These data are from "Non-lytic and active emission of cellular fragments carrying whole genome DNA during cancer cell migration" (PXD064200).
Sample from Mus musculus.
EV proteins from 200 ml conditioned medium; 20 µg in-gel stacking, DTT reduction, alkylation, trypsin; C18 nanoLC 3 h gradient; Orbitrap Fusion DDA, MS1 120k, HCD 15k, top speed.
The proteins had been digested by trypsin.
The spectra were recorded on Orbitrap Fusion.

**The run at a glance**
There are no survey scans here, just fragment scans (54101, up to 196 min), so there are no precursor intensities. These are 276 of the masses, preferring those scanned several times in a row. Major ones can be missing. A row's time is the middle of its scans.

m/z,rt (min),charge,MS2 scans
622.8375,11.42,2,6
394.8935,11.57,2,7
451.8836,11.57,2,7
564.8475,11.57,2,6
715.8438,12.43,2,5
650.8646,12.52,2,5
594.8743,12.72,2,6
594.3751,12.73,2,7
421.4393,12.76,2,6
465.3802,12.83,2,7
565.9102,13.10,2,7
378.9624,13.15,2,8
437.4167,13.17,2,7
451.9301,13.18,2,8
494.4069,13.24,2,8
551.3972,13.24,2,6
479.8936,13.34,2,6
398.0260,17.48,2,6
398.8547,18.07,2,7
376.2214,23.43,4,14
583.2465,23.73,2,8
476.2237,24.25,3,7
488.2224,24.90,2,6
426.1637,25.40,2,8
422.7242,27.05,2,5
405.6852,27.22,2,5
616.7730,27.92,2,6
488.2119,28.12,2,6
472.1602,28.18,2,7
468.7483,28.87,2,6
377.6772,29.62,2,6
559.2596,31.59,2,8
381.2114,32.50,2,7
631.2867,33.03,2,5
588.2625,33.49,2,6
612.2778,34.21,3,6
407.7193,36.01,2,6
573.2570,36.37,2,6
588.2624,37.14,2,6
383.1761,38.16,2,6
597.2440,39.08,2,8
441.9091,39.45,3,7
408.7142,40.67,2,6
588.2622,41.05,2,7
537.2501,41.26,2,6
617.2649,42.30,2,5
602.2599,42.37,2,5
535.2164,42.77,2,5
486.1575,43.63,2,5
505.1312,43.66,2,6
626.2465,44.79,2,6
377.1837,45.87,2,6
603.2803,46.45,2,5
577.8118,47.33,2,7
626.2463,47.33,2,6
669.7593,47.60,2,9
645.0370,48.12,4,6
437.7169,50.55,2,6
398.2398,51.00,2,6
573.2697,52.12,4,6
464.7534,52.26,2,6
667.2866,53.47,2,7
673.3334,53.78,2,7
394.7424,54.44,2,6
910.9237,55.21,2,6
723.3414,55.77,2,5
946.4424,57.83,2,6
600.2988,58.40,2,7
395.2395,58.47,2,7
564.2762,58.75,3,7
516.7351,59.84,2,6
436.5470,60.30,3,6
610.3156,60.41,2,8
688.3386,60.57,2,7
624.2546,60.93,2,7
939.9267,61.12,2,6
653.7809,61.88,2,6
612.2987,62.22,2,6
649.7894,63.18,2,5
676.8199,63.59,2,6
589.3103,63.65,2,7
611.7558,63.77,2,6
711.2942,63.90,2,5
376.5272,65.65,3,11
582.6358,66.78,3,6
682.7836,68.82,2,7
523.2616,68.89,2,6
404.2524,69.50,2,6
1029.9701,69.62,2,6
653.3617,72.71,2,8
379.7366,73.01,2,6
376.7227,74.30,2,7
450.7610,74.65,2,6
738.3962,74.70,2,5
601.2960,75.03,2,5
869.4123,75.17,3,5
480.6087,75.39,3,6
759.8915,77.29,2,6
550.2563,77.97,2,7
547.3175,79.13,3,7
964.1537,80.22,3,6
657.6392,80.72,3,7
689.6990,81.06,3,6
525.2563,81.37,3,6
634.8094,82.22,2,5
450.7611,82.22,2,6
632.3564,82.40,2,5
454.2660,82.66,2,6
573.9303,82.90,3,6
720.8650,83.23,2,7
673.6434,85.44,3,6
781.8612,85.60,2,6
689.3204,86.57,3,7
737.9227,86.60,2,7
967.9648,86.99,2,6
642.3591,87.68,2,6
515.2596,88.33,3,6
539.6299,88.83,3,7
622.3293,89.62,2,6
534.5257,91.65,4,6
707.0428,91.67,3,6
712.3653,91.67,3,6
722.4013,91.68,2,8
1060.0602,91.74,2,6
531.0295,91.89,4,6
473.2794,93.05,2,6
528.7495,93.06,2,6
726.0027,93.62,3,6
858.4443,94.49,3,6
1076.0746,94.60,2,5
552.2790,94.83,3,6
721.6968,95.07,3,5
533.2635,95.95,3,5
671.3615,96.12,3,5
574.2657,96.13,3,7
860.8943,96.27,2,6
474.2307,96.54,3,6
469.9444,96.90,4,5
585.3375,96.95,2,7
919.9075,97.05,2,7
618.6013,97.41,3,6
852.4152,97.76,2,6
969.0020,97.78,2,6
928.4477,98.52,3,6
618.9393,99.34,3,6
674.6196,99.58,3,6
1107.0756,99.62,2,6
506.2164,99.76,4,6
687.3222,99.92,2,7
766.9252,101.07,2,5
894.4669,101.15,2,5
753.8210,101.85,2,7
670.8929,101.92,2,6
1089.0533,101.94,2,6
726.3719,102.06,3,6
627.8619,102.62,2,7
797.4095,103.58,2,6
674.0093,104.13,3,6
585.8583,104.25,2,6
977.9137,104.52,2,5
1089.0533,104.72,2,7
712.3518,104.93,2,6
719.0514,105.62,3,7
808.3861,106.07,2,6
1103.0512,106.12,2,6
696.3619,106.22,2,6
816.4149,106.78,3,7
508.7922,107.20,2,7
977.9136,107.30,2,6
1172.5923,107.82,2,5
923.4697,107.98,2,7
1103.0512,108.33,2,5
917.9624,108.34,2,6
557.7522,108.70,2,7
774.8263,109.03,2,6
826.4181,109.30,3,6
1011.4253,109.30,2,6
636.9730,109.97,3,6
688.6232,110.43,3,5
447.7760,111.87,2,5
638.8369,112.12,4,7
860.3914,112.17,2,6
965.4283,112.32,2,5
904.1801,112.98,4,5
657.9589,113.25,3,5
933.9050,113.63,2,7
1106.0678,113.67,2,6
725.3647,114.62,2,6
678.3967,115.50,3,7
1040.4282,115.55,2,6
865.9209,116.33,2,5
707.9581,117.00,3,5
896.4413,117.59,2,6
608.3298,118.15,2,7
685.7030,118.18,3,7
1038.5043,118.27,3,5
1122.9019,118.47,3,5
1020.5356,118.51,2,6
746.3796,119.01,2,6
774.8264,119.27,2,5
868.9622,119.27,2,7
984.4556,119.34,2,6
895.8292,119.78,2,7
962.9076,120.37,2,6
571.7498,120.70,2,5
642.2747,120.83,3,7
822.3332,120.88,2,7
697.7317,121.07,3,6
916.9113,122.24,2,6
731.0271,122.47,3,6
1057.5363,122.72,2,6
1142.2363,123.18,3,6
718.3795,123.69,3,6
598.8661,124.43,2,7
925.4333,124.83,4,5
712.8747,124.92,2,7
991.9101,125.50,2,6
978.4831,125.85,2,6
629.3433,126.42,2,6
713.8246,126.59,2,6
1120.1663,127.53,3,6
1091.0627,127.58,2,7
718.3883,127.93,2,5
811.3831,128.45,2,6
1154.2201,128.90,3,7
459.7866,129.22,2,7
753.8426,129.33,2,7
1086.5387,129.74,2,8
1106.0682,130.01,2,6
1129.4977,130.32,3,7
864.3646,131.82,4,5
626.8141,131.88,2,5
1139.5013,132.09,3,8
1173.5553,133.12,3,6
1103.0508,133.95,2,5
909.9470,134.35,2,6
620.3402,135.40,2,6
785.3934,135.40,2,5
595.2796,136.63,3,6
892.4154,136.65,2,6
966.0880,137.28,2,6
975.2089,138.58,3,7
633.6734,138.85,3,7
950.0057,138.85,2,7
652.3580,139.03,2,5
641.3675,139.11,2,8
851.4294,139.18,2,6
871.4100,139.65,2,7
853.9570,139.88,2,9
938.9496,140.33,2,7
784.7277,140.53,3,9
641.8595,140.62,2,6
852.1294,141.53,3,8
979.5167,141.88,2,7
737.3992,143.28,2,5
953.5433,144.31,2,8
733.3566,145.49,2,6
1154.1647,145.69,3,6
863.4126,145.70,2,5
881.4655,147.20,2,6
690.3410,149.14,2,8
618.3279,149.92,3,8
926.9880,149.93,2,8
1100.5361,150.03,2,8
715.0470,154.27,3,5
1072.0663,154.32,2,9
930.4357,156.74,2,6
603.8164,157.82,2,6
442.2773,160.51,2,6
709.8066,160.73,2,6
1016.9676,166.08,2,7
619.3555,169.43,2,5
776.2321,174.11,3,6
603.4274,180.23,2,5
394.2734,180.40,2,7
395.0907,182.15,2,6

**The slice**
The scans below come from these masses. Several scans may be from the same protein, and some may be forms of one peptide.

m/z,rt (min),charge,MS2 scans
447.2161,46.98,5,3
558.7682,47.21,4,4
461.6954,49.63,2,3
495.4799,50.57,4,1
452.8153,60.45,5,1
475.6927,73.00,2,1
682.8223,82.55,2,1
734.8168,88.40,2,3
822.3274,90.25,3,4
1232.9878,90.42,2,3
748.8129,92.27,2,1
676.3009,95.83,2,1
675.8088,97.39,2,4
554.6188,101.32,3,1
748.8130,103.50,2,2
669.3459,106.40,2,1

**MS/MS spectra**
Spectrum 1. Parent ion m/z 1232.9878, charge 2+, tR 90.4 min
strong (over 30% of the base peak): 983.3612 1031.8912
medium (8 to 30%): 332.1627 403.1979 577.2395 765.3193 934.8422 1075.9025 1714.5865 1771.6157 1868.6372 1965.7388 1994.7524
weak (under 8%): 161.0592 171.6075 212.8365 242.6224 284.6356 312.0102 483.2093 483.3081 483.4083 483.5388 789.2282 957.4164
Match: APFSPPPGPPC[Carboxymethyl]C[Carboxymethyl]SGSSDSTPGC[Carboxymethyl]SR - fairly confident, 90%
Protein: Envelope glycoprotein (env, Q60589)
What each peak is: 332.1627 -> internal PFS; 403.1979 -> b4; 577.2395 -> y5; 765.3193 -> y7; 934.8422 -> y18 2+; 983.3612 -> y19 2+; 1031.8912 -> y20 2+; 1714.5865 -> y16; 1771.6157 -> y17; 1965.7388 -> y19

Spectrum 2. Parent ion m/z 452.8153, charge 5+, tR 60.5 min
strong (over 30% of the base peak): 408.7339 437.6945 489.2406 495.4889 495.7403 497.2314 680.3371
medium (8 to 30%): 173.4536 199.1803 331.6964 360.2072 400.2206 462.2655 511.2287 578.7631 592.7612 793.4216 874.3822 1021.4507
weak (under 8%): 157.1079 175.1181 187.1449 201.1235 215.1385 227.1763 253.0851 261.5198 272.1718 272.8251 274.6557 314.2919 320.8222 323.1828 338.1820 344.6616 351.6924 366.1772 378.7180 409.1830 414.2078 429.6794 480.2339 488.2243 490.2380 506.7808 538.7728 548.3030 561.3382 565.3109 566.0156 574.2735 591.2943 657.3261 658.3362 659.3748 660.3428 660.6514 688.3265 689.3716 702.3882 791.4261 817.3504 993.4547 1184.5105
Match: [Formyl]-VTHAHNEGFYVC[Carboxymethyl]PGPHRPR - leaning, 80%
Protein: Envelope glycoprotein (env, Q60589), if the peptide is right
What each peak is: 157.1079 -> y1-H2O; 175.1181 -> y1; 201.1235 -> a2; 272.1718 -> y2; 272.8251 -> y7 3+; 274.6557 -> y4-NH3 2+; 323.1828 -> y5-NH3 2+; 331.6964 -> y5 2+; 338.1820 -> a3; 344.6616 -> b6 2+; 351.6924 -> y6-NH3 2+; 360.2072 -> y6 2+; 366.1772 -> b3; 400.2206 -> y7-NH3 2+; 408.7339 -> y7 2+; 409.1830 -> b7 2+; 437.6945 -> b8 2+; 489.2406 -> y8 2+; 511.2287 -> b9 2+; 538.7728 -> y9 2+; 548.3030 -> y4-NH3; 574.2735 -> b5; 592.7612 -> b10 2+; 874.3822 -> b8; 993.4547 -> a9; 1021.4507 -> b9; 1184.5105 -> b10

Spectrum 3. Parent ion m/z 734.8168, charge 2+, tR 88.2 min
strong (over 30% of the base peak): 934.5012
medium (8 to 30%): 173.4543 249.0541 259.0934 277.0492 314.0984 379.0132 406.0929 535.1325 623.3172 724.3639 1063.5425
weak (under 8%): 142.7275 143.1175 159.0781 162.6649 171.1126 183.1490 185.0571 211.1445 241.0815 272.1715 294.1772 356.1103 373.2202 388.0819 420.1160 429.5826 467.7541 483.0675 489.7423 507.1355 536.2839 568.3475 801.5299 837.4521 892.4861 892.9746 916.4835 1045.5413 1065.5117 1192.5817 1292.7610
Match: DC[Carboxymethyl]EEPLTSYTPR - confident, 99%
Protein: Envelope glycoprotein (env, Q60589)
What each peak is: 183.1490 -> internal PL-CO; 211.1445 -> internal PL; 241.0815 -> internal EE-H2O; 249.0541 -> a2; 259.0934 -> internal EE; 272.1715 -> y2; 277.0492 -> b2; 373.2202 -> y3; 388.0819 -> b3-H2O; 406.0929 -> b3; 467.7541 -> y8 2+; 535.1325 -> b4; 536.2839 -> y4; 623.3172 -> y5; 724.3639 -> y6; 837.4521 -> y7; 916.4835 -> y8-H2O; 934.5012 -> y8; 1045.5413 -> y9-H2O; 1063.5425 -> y9; 1192.5817 -> y10

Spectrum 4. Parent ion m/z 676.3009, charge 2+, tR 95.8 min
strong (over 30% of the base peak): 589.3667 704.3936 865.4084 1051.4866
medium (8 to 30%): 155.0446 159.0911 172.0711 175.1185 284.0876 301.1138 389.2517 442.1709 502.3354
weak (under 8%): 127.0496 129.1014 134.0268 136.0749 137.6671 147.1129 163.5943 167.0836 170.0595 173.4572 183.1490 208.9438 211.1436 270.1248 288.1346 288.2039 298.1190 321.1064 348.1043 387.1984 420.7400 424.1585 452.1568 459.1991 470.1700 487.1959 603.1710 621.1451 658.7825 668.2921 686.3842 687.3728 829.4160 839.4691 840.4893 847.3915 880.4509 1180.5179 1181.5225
Match: GNEWC[Carboxymethyl]N[Deamidated]SLTIR - confident, 99%
Protein: Envelope glycoprotein (env, Q60589)
What each peak is: 155.0446 -> b2-NH3; 159.0911 -> imm. W; 172.0711 -> b2; 175.1185 -> y1; 284.0876 -> b3-NH3; 288.2039 -> y2; 301.1138 -> b3; 389.2517 -> y3; 459.1991 -> a4; 470.1700 -> b4-NH3; 487.1959 -> b4; 502.3354 -> y4; 589.3667 -> y5; 686.3842 -> y6-H2O; 687.3728 -> y6-NH3; 704.3936 -> y6; 847.3915 -> y7-H2O; 865.4084 -> y7; 1051.4866 -> y8; 1180.5179 -> y9; 1181.5225 -> y9 iso1

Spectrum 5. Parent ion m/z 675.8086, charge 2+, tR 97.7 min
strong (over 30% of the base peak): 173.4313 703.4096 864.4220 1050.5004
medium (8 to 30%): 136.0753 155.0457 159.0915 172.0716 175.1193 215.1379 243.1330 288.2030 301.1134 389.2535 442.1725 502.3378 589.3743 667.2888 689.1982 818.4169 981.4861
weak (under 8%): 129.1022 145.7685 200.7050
Relative to scan 4, the neutral mass is about 0.98 Da lighter. Recurring here: that scan's b2, b3, y1, y2, y3, y4 and y5. Moved by the same mass: that scan's y6 to 703.4096, y7 to 864.4220, y8 to 1050.5004.
Match: GNEWC[Carboxymethyl]NSLTIR - confident, 99%
Protein: Envelope glycoprotein (env, Q60589)
What each peak is: 155.0457 -> b2-NH3; 159.0915 -> imm. W; 172.0716 -> b2; 175.1193 -> y1; 215.1379 -> internal LT; 288.2030 -> y2; 301.1134 -> b3; 389.2535 -> y3; 502.3378 -> y4; 589.3743 -> y5; 667.2888 -> prec-NH3 2+; 703.4096 -> y6; 864.4220 -> y7; 1050.5004 -> y8

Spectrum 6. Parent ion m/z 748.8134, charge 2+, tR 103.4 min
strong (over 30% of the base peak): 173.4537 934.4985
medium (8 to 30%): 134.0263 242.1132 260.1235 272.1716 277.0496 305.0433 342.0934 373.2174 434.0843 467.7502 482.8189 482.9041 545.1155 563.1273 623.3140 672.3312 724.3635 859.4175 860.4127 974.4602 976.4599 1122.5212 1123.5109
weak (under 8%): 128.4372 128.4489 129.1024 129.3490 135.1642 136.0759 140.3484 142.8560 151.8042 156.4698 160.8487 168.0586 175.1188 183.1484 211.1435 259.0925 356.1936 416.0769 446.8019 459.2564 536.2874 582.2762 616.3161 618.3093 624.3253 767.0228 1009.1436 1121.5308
Compared with scan 3, the neutral mass is about 27.99 Da heavier. Recurring here: that scan's y2, y3, y4, y5, y6, y8 and y8 2+. Moved by the same mass: scan 3's b2 to 305.0433, b3 to 434.0843, b4 to 563.1273.
Match: [Formyl]-DC[Carboxymethyl]EEPLTSYTPR - fairly confident, 85%
Protein: Envelope glycoprotein (env, Q60589)
What each peak is: 136.0759 -> imm. Y; 175.1188 -> y1; 183.1484 -> internal PL-CO; 211.1435 -> internal PL; 259.0925 -> internal EE; 272.1716 -> y2; 277.0496 -> a2; 305.0433 -> b2; 356.1936 -> y3-NH3; 373.2174 -> y3; 416.0769 -> b3-H2O; 434.0843 -> b3; 467.7502 -> y8 2+; 536.2874 -> y4; 545.1155 -> b4-H2O; 563.1273 -> b4; 623.3140 -> y5; 724.3635 -> y6; 934.4985 -> y8

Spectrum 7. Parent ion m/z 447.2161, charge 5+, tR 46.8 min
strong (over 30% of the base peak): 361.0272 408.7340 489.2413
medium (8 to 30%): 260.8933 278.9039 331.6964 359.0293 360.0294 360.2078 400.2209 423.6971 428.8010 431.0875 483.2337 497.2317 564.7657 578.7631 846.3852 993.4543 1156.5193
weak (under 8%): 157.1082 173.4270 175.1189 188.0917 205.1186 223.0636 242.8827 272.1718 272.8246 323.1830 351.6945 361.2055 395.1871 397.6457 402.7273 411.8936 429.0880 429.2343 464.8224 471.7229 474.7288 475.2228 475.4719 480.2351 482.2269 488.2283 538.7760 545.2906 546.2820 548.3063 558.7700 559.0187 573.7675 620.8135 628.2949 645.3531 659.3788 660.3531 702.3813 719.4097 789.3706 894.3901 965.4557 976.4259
Match: VTHAHNEGFYVC[Carboxymethyl]PGPHRPR - confident, 99%
Protein: Envelope glycoprotein (env, Q60589)
What each peak is: 157.1082 -> y1-H2O; 175.1189 -> y1; 272.1718 -> y2; 272.8246 -> y7 3+; 323.1830 -> y5-NH3 2+; 331.6964 -> y5 2+; 351.6945 -> y6-NH3 2+; 360.2078 -> y6 2+; 395.1871 -> b7 2+; 400.2209 -> y7-NH3 2+; 408.7340 -> y7 2+; 423.6971 -> b8 2+; 488.2283 -> b9-H2O 2+; 489.2413 -> y8 2+; 497.2317 -> b9 2+; 538.7760 -> y9 2+; 546.2820 -> b5; 548.3063 -> y4-NH3; 558.7700 -> prec 4+; 559.0187 -> prec 4+ iso1; 578.7631 -> b10 2+; 628.2949 -> b11 2+; 645.3531 -> y5-NH3; 702.3813 -> y6-NH3; 719.4097 -> y6; 789.3706 -> b7; 846.3852 -> b8; 894.3901 -> b16-NH3 2+; 965.4557 -> a9; 976.4259 -> b9-NH3; 993.4543 -> b9; 1156.5193 -> b10

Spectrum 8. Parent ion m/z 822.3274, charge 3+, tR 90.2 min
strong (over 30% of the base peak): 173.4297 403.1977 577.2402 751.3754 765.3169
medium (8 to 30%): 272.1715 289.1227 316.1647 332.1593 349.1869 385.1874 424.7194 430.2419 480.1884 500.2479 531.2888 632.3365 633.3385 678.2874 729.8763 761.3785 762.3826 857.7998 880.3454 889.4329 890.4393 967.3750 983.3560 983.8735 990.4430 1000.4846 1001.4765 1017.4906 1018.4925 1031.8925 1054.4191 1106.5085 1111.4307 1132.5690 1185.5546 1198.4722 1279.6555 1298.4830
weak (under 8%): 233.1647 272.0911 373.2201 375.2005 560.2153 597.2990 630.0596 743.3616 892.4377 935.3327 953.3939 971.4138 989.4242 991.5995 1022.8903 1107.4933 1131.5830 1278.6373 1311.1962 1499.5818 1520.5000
The same neutral mass as scan 1, in a different charge state and at about the same time. The peaks in common include that scan's b4, y5, y7, y19 2+ and y20 2+.
Match: APFSPPPGPPC[Carboxymethyl]C[Carboxymethyl]SGSSDSTPGC[Carboxymethyl]SR - confident, 99%
Protein: Envelope glycoprotein (env, Q60589)
What each peak is: 289.1227 -> y5 2+; 316.1647 -> b3; 332.1593 -> internal PFS; 349.1869 -> internal PPPG; 375.2005 -> a4; 385.1874 -> b4-H2O; 403.1977 -> b4; 480.1884 -> y4; 500.2479 -> b5; 560.2153 -> y5-NH3; 577.2402 -> y5; 597.2990 -> b6; 678.2874 -> y6; 751.3754 -> b8; 765.3169 -> y7; 857.7998 -> y16 2+; 880.3454 -> y8; 967.3750 -> y9; 983.3560 -> y19 2+; 1022.8903 -> y20-H2O 2+; 1031.8925 -> y20 2+; 1054.4191 -> y10; 1106.5085 -> b11; 1111.4307 -> y11; 1198.4722 -> y12; 1520.5000 -> y14

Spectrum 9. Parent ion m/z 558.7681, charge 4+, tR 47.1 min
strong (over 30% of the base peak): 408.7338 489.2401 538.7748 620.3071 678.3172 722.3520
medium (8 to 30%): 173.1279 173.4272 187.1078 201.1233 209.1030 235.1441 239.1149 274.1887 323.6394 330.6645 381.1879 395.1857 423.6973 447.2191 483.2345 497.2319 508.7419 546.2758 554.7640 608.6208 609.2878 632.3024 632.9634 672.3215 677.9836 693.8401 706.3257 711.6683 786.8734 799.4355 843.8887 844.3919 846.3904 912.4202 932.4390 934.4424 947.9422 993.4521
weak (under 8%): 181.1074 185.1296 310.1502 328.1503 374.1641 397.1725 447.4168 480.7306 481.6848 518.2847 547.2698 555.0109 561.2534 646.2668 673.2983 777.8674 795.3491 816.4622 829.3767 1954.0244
The same neutral mass as scan 7, at another charge and at about the same time. Shared peaks include scan 7's b7 2+, b8, b8 2+, b9, b9 2+, y7 2+, y8 2+ and y9 2+.
Match: VTHAHNEGFYVC[Carboxymethyl]PGPHRPR - confident, 99%
Protein: Envelope glycoprotein (env, Q60589)
What each peak is: 173.1279 -> a2; 181.1074 -> internal HA-CO; 201.1233 -> b2; 209.1030 -> internal HA; 239.1149 -> internal TH; 310.1502 -> internal THA; 330.6645 -> b6 2+; 395.1857 -> b7 2+; 408.7338 -> y7 2+; 423.6973 -> b8 2+; 480.7306 -> y8-NH3 2+; 489.2401 -> y8 2+; 497.2319 -> b9 2+; 508.7419 -> y17 4+; 518.2847 -> a5; 538.7748 -> y9 2+; 546.2758 -> b5; 608.6208 -> y15 3+; 620.3071 -> y10 2+; 632.3024 -> y16 3+; 677.9836 -> y17 3+; 678.3172 -> y17 3+ iso1; 693.8401 -> y11 2+; 711.6683 -> y18 3+; 722.3520 -> y12 2+; 777.8674 -> y13-H2O 2+; 786.8734 -> y13 2+; 799.4355 -> y7-NH3; 816.4622 -> y7; 843.8887 -> y14 2+; 844.3919 -> y14 2+ iso1; 846.3904 -> b8; 912.4202 -> y15 2+; 947.9422 -> y16 2+; 993.4521 -> b9

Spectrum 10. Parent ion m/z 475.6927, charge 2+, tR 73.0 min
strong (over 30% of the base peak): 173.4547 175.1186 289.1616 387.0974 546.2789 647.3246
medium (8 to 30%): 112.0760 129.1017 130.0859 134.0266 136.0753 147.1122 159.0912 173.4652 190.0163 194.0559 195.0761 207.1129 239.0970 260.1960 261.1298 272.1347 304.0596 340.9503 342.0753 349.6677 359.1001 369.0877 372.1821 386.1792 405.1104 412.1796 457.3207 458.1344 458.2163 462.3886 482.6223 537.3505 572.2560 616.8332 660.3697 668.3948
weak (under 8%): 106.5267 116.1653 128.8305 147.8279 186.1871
Match: [Formyl]-C[Carboxymethyl]NTAWNR - fairly confident, 90%
Protein: Envelope glycoprotein (env, Q60589)
What each peak is: 159.0912 -> imm. W; 175.1186 -> y1; 190.0163 -> b1; 272.1347 -> y2-NH3; 289.1616 -> y2; 304.0596 -> b2; 372.1821 -> y6-H2O 2+; 387.0974 -> b3-H2O; 405.1104 -> b3; 458.1344 -> b4-H2O; 458.2163 -> y3-NH3; 546.2789 -> y4; 647.3246 -> y5

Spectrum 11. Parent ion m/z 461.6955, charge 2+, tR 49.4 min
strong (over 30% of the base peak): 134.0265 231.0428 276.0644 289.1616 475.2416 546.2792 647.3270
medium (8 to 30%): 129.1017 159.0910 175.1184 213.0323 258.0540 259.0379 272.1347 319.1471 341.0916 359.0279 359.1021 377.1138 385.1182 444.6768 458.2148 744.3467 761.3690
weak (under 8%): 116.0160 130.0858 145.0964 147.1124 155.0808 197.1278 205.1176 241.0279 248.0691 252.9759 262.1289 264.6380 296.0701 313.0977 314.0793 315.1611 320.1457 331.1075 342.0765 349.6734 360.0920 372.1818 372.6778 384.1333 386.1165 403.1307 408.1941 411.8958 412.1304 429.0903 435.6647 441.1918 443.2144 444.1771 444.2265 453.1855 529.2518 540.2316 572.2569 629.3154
Relative to scan 10, this peptide measures about 27.99 Da lighter. Shared peaks include that scan's y1, y2, y4 and y5. Shifted by that mass: that scan's b2 to 276.0644, b3 to 377.1138.
Match: C[Carboxymethyl]NTAWNR - confident, 99%
Protein: Envelope glycoprotein (env, Q60589)
What each peak is: 134.0265 -> a1; 159.0910 -> imm. W; 175.1184 -> y1; 248.0691 -> a2; 258.0540 -> b2-H2O; 259.0379 -> b2-NH3; 272.1347 -> y2-NH3; 276.0644 -> b2; 289.1616 -> y2; 315.1611 -> y5-H2O 2+; 359.1021 -> b3-H2O; 372.1818 -> y6-H2O 2+; 372.6778 -> y6-NH3 2+; 377.1138 -> b3; 453.1855 -> prec-NH3 2+; 458.2148 -> y3-NH3; 475.2416 -> y3; 529.2518 -> y4-NH3; 546.2792 -> y4; 629.3154 -> y5-H2O; 647.3270 -> y5; 744.3467 -> y6-NH3; 761.3690 -> y6

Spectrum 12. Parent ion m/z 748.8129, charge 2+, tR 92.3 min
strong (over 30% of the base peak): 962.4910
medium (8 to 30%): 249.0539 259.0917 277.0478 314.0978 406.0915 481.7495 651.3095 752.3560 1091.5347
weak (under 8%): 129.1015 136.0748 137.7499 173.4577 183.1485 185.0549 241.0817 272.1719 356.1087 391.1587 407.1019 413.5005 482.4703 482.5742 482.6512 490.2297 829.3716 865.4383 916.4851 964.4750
Against scan 3, this peptide measures about 27.99 Da heavier. Recurring here: that scan's b2, b3 and y2. Shifted by that mass, divided by the ion's charge: that scan's y5 to 651.3095, y6 to 752.3560, y7 to 865.4383, y8 to 962.4910, y8 2+ to 481.7495.
Match: DC[Carboxymethyl]EEPLTS[Formyl]YTPR - tentative, 60% / DC[Carboxymethyl]EEPLTSYT[Formyl]PR - doubtful, 25%
Protein: Envelope glycoprotein (env, Q60589)
What each peak is under the best match: 136.0748 -> imm. Y; 241.0817 -> internal EE-H2O; 249.0539 -> a2; 259.0917 -> internal EE; 272.1719 -> y2; 277.0478 -> b2; 406.0915 -> b3; 481.7495 -> y8 2+; 651.3095 -> y5; 752.3560 -> y6; 865.4383 -> y7; 962.4910 -> y8; 1091.5347 -> y9

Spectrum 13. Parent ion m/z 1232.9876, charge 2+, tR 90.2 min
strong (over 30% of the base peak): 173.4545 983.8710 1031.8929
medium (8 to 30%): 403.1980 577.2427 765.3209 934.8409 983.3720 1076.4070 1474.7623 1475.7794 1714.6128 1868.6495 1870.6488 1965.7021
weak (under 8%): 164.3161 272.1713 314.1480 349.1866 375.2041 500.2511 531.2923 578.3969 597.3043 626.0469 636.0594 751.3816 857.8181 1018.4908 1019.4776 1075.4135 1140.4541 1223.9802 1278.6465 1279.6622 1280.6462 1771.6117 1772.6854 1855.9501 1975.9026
The same neutral mass as scan 8, at another charge and at about the same time. The peaks in common include that scan's b5, b6, b8, y5, y7, y16 2+, y19 2+ and y20 2+.
Match: APFSPPPGPPC[Carboxymethyl]C[Carboxymethyl]SGSSDSTPGC[Carboxymethyl]SR - fairly confident, 90%
Protein: Envelope glycoprotein (env, Q60589)
What each peak is: 349.1866 -> internal PPPG; 375.2041 -> a4; 403.1980 -> b4; 500.2511 -> b5; 577.2427 -> y5; 597.3043 -> b6; 751.3816 -> b8; 765.3209 -> y7; 857.8181 -> y16 2+; 934.8409 -> y18 2+; 983.3720 -> y19 2+; 983.8710 -> y19 2+ iso1; 1031.8929 -> y20 2+; 1075.4135 -> y21 2+; 1223.9802 -> prec-H2O 2+; 1714.6128 -> y16; 1771.6117 -> y17; 1868.6495 -> y18; 1965.7021 -> y19

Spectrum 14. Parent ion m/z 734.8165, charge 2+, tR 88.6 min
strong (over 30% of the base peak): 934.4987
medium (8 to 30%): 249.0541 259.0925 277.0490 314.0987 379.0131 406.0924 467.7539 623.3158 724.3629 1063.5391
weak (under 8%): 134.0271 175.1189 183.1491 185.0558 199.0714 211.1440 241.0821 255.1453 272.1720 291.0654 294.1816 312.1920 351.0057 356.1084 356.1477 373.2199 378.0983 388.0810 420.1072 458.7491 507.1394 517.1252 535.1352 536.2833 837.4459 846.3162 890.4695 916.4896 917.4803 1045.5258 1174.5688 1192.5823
The same precursor as scan 3 and at about the same time. Shared peaks include that scan's y4, y5, y6, y7, y8, y8 2+, y9 and y10.
Match: DC[Carboxymethyl]EEPLTSYTPR - confident, 99%
Protein: Envelope glycoprotein (env, Q60589)
What each peak is: 175.1189 -> y1; 183.1491 -> internal PL-CO; 211.1440 -> internal PL; 241.0821 -> internal EE-H2O; 249.0541 -> a2; 255.1453 -> y2-NH3; 259.0925 -> internal EE; 272.1720 -> y2; 277.0490 -> b2; 291.0654 -> internal C[Carboxymethyl]E; 294.1816 -> internal PLT-H2O; 312.1920 -> internal PLT; 356.1477 -> internal EEP; 373.2199 -> y3; 378.0983 -> a3; 388.0810 -> b3-H2O; 406.0924 -> b3; 420.1072 -> internal C[Carboxymethyl]EE; 458.7491 -> y8-H2O 2+; 467.7539 -> y8 2+; 507.1394 -> a4; 517.1252 -> b4-H2O; 535.1352 -> b4; 536.2833 -> y4; 623.3158 -> y5; 724.3629 -> y6; 837.4459 -> y7; 846.3162 -> b7; 916.4896 -> y8-H2O; 917.4803 -> y8-NH3; 934.4987 -> y8; 1045.5258 -> y9-H2O; 1063.5391 -> y9; 1174.5688 -> y10-H2O; 1192.5823 -> y10

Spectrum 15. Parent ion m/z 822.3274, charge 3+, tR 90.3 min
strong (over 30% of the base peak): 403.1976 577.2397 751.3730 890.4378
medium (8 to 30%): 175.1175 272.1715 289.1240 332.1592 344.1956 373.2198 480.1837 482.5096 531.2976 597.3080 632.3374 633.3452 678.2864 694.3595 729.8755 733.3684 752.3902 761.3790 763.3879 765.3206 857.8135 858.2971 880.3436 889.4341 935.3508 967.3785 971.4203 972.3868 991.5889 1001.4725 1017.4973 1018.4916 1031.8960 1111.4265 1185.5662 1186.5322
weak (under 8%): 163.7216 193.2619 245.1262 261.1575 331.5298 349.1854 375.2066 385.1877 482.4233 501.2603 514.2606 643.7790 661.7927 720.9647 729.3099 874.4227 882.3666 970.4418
The same precursor as scan 8 and at about the same time. Recurring here: that scan's y5 2+, y6, y7, y8, y9, y11, y16 2+ and y20 2+.
Match: APFSPPPGPPC[Carboxymethyl]C[Carboxymethyl]SGSSDSTPGC[Carboxymethyl]SR - confident, 99%
Protein: Envelope glycoprotein (env, Q60589)
What each peak is: 175.1175 -> y1; 245.1262 -> y2-NH3; 289.1240 -> y5 2+; 332.1592 -> internal PFS; 349.1854 -> internal PPPG; 385.1877 -> b4-H2O; 403.1976 -> b4; 480.1837 -> y4; 577.2397 -> y5; 597.3080 -> b6; 678.2864 -> y6; 694.3595 -> b7; 733.3684 -> b8-H2O; 751.3730 -> b8; 765.3206 -> y7; 857.8135 -> y16 2+; 880.3436 -> y8; 967.3785 -> y9; 1031.8960 -> y20 2+; 1111.4265 -> y11

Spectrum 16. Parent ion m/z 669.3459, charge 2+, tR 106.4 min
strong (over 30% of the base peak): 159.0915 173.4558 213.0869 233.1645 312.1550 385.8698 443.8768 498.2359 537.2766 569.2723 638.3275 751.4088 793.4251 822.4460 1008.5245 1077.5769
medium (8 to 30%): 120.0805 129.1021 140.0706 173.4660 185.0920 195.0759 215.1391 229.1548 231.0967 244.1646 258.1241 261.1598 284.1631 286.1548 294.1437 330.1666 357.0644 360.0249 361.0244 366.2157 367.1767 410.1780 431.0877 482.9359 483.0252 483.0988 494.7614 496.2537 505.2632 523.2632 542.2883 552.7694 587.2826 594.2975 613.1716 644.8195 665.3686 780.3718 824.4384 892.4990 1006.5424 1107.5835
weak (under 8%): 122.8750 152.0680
Match: ETVWAITGNHPL - confident, 99%
Protein: Envelope glycoprotein (env, Q60589)
What each peak is: 159.0915 -> imm. W; 213.0869 -> b2-H2O; 215.1391 -> internal IT; 229.1548 -> y2; 231.0967 -> b2; 258.1241 -> internal WA; 286.1548 -> internal VW; 312.1550 -> b3-H2O; 330.1666 -> b3; 366.2157 -> y3; 410.1780 -> internal TGNH; 496.2537 -> y9-NH3 2+; 498.2359 -> b4-H2O; 537.2766 -> y5; 569.2723 -> b5-H2O; 587.2826 -> b5; 638.3275 -> y6; 751.4088 -> y7; 822.4460 -> y8; 1008.5245 -> y9; 1107.5835 -> y10

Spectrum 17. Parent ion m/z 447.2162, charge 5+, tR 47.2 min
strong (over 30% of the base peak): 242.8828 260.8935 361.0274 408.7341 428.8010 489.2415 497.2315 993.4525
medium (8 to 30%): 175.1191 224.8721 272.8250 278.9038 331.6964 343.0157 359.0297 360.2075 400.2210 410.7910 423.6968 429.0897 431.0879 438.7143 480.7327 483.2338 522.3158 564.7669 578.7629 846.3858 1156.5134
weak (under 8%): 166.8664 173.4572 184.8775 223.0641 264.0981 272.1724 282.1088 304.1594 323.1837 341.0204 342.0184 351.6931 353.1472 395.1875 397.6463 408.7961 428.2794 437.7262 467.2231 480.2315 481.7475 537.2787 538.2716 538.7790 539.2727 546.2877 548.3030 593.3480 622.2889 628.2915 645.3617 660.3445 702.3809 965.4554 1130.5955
The same precursor as scan 7 and at about the same time. Recurring here: scan 7's y1, y2, y5 2+, y6 2+, y7 2+, y7 3+, y8 2+ and y9 2+.
Match: VTHAHNEGFYVC[Carboxymethyl]PGPHRPR - confident, 99%
Protein: Envelope glycoprotein (env, Q60589)
What each peak is: 175.1191 -> y1; 272.1724 -> y2; 272.8250 -> y7 3+; 323.1837 -> y5-NH3 2+; 331.6964 -> y5 2+; 351.6931 -> y6-NH3 2+; 360.2075 -> y6 2+; 395.1875 -> b7 2+; 400.2210 -> y7-NH3 2+; 408.7341 -> y7 2+; 423.6968 -> b8 2+; 480.7327 -> y8-NH3 2+; 489.2415 -> y8 2+; 497.2315 -> b9 2+; 538.7790 -> y9 2+; 548.3030 -> y4-NH3; 578.7629 -> b10 2+; 628.2915 -> b11 2+; 645.3617 -> y5-NH3; 702.3809 -> y6-NH3; 846.3858 -> b8; 965.4554 -> a9; 993.4525 -> b9; 1156.5134 -> b10

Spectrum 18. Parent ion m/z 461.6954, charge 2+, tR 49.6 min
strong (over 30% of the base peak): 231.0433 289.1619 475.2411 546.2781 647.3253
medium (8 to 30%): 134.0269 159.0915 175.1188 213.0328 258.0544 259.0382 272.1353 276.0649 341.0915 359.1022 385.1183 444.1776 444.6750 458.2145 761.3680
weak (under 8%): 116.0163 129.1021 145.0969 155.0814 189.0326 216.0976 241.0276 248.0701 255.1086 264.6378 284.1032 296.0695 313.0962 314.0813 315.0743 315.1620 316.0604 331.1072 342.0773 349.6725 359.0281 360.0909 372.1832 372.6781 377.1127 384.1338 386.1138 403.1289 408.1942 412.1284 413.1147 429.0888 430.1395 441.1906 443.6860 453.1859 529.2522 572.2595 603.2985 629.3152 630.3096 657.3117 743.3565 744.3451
Same precursor as scan 11 and at about the same time. Shared peaks include scan 11's b2, b3, y1, y2, y3, y4, y5 and y6.
Match: C[Carboxymethyl]NTAWNR - confident, 99%
Protein: Envelope glycoprotein (env, Q60589)
What each peak is: 134.0269 -> a1; 159.0915 -> imm. W; 175.1188 -> y1; 216.0976 -> internal NT; 248.0701 -> a2; 258.0544 -> b2-H2O; 259.0382 -> b2-NH3; 272.1353 -> y2-NH3; 276.0649 -> b2; 289.1619 -> y2; 315.1620 -> y5-H2O 2+; 359.1022 -> b3-H2O; 372.1832 -> y6-H2O 2+; 372.6781 -> y6-NH3 2+; 377.1127 -> b3; 430.1395 -> b4-H2O; 453.1859 -> prec-NH3 2+; 458.2145 -> y3-NH3; 475.2411 -> y3; 529.2522 -> y4-NH3; 546.2781 -> y4; 629.3152 -> y5-H2O; 647.3253 -> y5; 743.3565 -> y6-H2O; 744.3451 -> y6-NH3; 761.3680 -> y6

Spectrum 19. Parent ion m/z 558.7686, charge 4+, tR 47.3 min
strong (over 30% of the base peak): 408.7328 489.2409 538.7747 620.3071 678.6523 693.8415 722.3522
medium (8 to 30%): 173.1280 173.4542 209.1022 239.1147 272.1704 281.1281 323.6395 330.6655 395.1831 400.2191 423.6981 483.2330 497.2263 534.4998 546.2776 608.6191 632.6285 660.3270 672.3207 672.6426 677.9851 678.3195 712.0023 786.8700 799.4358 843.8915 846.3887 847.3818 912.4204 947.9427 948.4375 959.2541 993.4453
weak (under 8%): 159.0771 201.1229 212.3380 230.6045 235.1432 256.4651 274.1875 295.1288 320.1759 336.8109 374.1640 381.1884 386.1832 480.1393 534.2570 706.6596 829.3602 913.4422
Same neutral mass as scan 17, at another charge and at about the same time. The peaks in common include that scan's b8, b8 2+, b9, b9 2+, y2, y7 2+, y8 2+ and y9 2+.
Match: VTHAHNEGFYVC[Carboxymethyl]PGPHRPR - confident, 99%
Protein: Envelope glycoprotein (env, Q60589)
What each peak is: 173.1280 -> a2; 201.1229 -> b2; 209.1022 -> internal HA; 239.1147 -> internal TH; 272.1704 -> y2; 320.1759 -> b3-H2O; 330.6655 -> b6 2+; 386.1832 -> b10 3+; 395.1831 -> b7 2+; 400.2191 -> y7-NH3 2+; 408.7328 -> y7 2+; 423.6981 -> b8 2+; 489.2409 -> y8 2+; 497.2263 -> b9 2+; 538.7747 -> y9 2+; 546.2776 -> b5; 608.6191 -> y15 3+; 620.3071 -> y10 2+; 660.3270 -> b6; 677.9851 -> y17 3+; 678.3195 -> y17 3+ iso1; 678.6523 -> y17 3+ iso2; 693.8415 -> y11 2+; 722.3522 -> y12 2+; 786.8700 -> y13 2+; 799.4358 -> y7-NH3; 829.3602 -> b8-NH3; 843.8915 -> y14 2+; 846.3887 -> b8; 912.4204 -> y15 2+; 947.9427 -> y16 2+; 948.4375 -> y16 2+ iso1; 993.4453 -> b9

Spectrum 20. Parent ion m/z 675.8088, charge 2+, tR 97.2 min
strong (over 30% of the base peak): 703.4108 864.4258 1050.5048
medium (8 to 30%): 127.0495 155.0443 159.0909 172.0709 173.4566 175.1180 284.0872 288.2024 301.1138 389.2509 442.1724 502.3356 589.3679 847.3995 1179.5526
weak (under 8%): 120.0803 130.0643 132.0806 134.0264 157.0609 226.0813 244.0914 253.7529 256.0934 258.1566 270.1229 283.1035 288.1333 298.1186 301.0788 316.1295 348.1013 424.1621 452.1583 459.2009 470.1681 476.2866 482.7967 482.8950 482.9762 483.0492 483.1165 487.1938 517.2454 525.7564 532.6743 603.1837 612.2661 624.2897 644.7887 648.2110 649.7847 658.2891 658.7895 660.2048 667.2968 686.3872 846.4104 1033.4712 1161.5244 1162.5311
The same precursor as scan 5 and at about the same time. The peaks in common include scan 5's y1, y2, y3, y4, y5, y6, y7 and y8.
Match: GNEWC[Carboxymethyl]NSLTIR - confident, 99%
Protein: Envelope glycoprotein (env, Q60589)
What each peak is: 155.0443 -> b2-NH3; 159.0909 -> imm. W; 172.0709 -> b2; 175.1180 -> y1; 226.0813 -> internal NE-H2O; 244.0914 -> internal NE; 283.1035 -> b3-H2O; 284.0872 -> b3-NH3; 288.1333 -> internal EW-CO; 288.2024 -> y2; 298.1186 -> internal EW-H2O; 301.1138 -> b3; 316.1295 -> internal EW; 348.1013 -> internal WC[Carboxymethyl]; 389.2509 -> y3; 459.2009 -> a4; 470.1681 -> b4-NH3; 487.1938 -> b4; 502.3356 -> y4; 517.2454 -> y8-NH3 2+; 525.7564 -> y8 2+; 589.3679 -> y5; 648.2110 -> b5; 667.2968 -> prec-NH3 2+; 686.3872 -> y6-NH3; 703.4108 -> y6; 846.4104 -> y7-H2O; 847.3995 -> y7-NH3; 864.4258 -> y7; 1033.4712 -> y8-NH3; 1050.5048 -> y8; 1162.5311 -> y9-NH3; 1179.5526 -> y9

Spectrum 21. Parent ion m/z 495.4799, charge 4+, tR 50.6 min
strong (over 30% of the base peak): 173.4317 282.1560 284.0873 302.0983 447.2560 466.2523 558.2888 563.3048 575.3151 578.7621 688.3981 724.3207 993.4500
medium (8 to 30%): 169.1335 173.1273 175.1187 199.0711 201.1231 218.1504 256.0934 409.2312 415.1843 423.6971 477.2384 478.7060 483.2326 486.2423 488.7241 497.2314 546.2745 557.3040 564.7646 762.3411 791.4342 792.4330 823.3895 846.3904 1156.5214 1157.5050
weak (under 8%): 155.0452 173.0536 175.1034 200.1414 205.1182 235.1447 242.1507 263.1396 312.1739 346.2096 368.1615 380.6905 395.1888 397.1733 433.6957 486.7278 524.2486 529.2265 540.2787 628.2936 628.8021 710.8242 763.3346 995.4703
Compared with scan 9, this peptide measures about 253.15 Da lighter. Shared peaks include scan 9's b2, b5, b7 2+, b8, b8 2+, b9 and b9 2+. Shifted by that mass, divided by the ion's charge: scan 9's y7 to 563.3048 (y5 here), y7 2+ to 282.1560 (y5 2+ here).
Match: VTHAHNEGFYVC[Carboxymethyl]PGPHR - confident, 99%
Protein: Envelope glycoprotein (env, Q60589)
What each peak is: 173.1273 -> a2; 175.1187 -> y1; 201.1231 -> b2; 205.1182 -> y3 2+; 235.1447 -> internal YV-CO; 263.1396 -> internal YV; 282.1560 -> y5 2+; 312.1739 -> y2; 368.1615 -> internal GFY; 395.1888 -> b7 2+; 409.2312 -> y3; 415.1843 -> b8-NH3 2+; 423.6971 -> b8 2+; 466.2523 -> y4; 488.7241 -> b9-NH3 2+; 497.2314 -> b9 2+; 546.2745 -> b5; 563.3048 -> y5; 578.7621 -> b10 2+; 628.2936 -> b11 2+; 724.3207 -> y6; 823.3895 -> y7; 846.3904 -> b8; 993.4500 -> b9; 1156.5214 -> b10

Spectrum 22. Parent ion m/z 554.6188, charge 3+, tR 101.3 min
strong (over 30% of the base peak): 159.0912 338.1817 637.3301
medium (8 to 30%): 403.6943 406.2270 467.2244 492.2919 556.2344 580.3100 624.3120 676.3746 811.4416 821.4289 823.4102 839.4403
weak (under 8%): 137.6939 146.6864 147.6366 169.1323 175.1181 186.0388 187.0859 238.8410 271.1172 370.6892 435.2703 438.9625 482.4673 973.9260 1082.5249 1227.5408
Match: LALHGPSYWGLEYR - confident, 99%
Protein: Envelope glycoprotein (env, Q60589)
What each peak is: 159.0912 -> imm. W; 175.1181 -> y1; 338.1817 -> y2; 403.6943 -> y6-NH3 2+; 435.2703 -> b4; 467.2244 -> y3; 492.2919 -> b5; 580.3100 -> y4; 637.3301 -> y5; 676.3746 -> b7; 811.4416 -> a8; 821.4289 -> b8-H2O; 823.4102 -> y6; 839.4403 -> b8

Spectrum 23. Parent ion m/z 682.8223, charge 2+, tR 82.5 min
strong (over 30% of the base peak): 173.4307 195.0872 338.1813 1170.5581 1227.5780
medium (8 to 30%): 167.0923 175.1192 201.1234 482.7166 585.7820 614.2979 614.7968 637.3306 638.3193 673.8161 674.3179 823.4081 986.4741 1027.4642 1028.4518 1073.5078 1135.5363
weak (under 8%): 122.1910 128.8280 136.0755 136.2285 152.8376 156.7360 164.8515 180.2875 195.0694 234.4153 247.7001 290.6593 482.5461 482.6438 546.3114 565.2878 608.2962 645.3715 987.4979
Relative to scan 22, this peptide measures about 297.20 Da lighter. Shared peaks include scan 22's y1, y2, y5 and y6. Moved by the same mass: that scan's b5 to 195.0872 (b2 here).
Match: HGPSYWGLEYR - confident, 99%
Protein: Envelope glycoprotein (env, Q60589)
What each peak is: 136.0755 -> imm. Y; 167.0923 -> a2; 175.1192 -> y1; 195.0872 -> b2; 338.1813 -> y2; 585.7820 -> y9 2+; 614.2979 -> y10 2+; 614.7968 -> y10 2+ iso1; 637.3306 -> y5; 673.8161 -> prec-H2O 2+; 674.3179 -> prec-H2O 2+ iso1; 823.4081 -> y6; 986.4741 -> y7; 1027.4642 -> b9; 1073.5078 -> y8; 1170.5581 -> y9; 1227.5780 -> y10

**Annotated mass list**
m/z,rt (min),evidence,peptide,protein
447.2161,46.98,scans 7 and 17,VTHAHNEGFYVC[Carboxymethyl]PGPHRPR,env
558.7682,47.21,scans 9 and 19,VTHAHNEGFYVC[Carboxymethyl]PGPHRPR,env
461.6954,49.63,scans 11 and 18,C[Carboxymethyl]NTAWNR,env
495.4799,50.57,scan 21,VTHAHNEGFYVC[Carboxymethyl]PGPHR,env
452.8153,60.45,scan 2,[Formyl]-VTHAHNEGFYVC[Carboxymethyl]PGPHRPR (uncertain),"env, if the peptide is right"
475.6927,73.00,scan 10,[Formyl]-C[Carboxymethyl]NTAWNR,env
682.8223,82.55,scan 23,HGPSYWGLEYR,env
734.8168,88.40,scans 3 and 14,DC[Carboxymethyl]EEPLTSYTPR,env
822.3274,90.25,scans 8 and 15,APFSPPPGPPC[Carboxymethyl]C[Carboxymethyl]SGSSDSTPGC[Carboxymethyl]SR,env
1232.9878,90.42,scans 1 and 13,APFSPPPGPPC[Carboxymethyl]C[Carboxymethyl]SGSSDSTPGC[Carboxymethyl]SR,env
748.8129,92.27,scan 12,DC[Carboxymethyl]EEPLTS[Formyl]YTPR (site uncertain),env
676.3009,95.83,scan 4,GNEWC[Carboxymethyl]N[Deamidated]SLTIR,env
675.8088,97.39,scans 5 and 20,GNEWC[Carboxymethyl]NSLTIR,env
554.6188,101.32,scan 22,LALHGPSYWGLEYR,env
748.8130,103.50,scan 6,[Formyl]-DC[Carboxymethyl]EEPLTSYTPR,env
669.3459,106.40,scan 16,ETVWAITGNHPL,env

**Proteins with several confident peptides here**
- Scans 1, 3, 4, 5, 6, 7, 8, 9, 10, 11, 12, 13, 14, 15, 16, 17, 18, 19, 20, 21, 22 and 23: 9 peptides of Envelope glycoprotein (env, Q60589). These scans cover residues 54-65, 79-135, 141-159 and 211-221 of its 669 residues. Scan 2 may belong here too.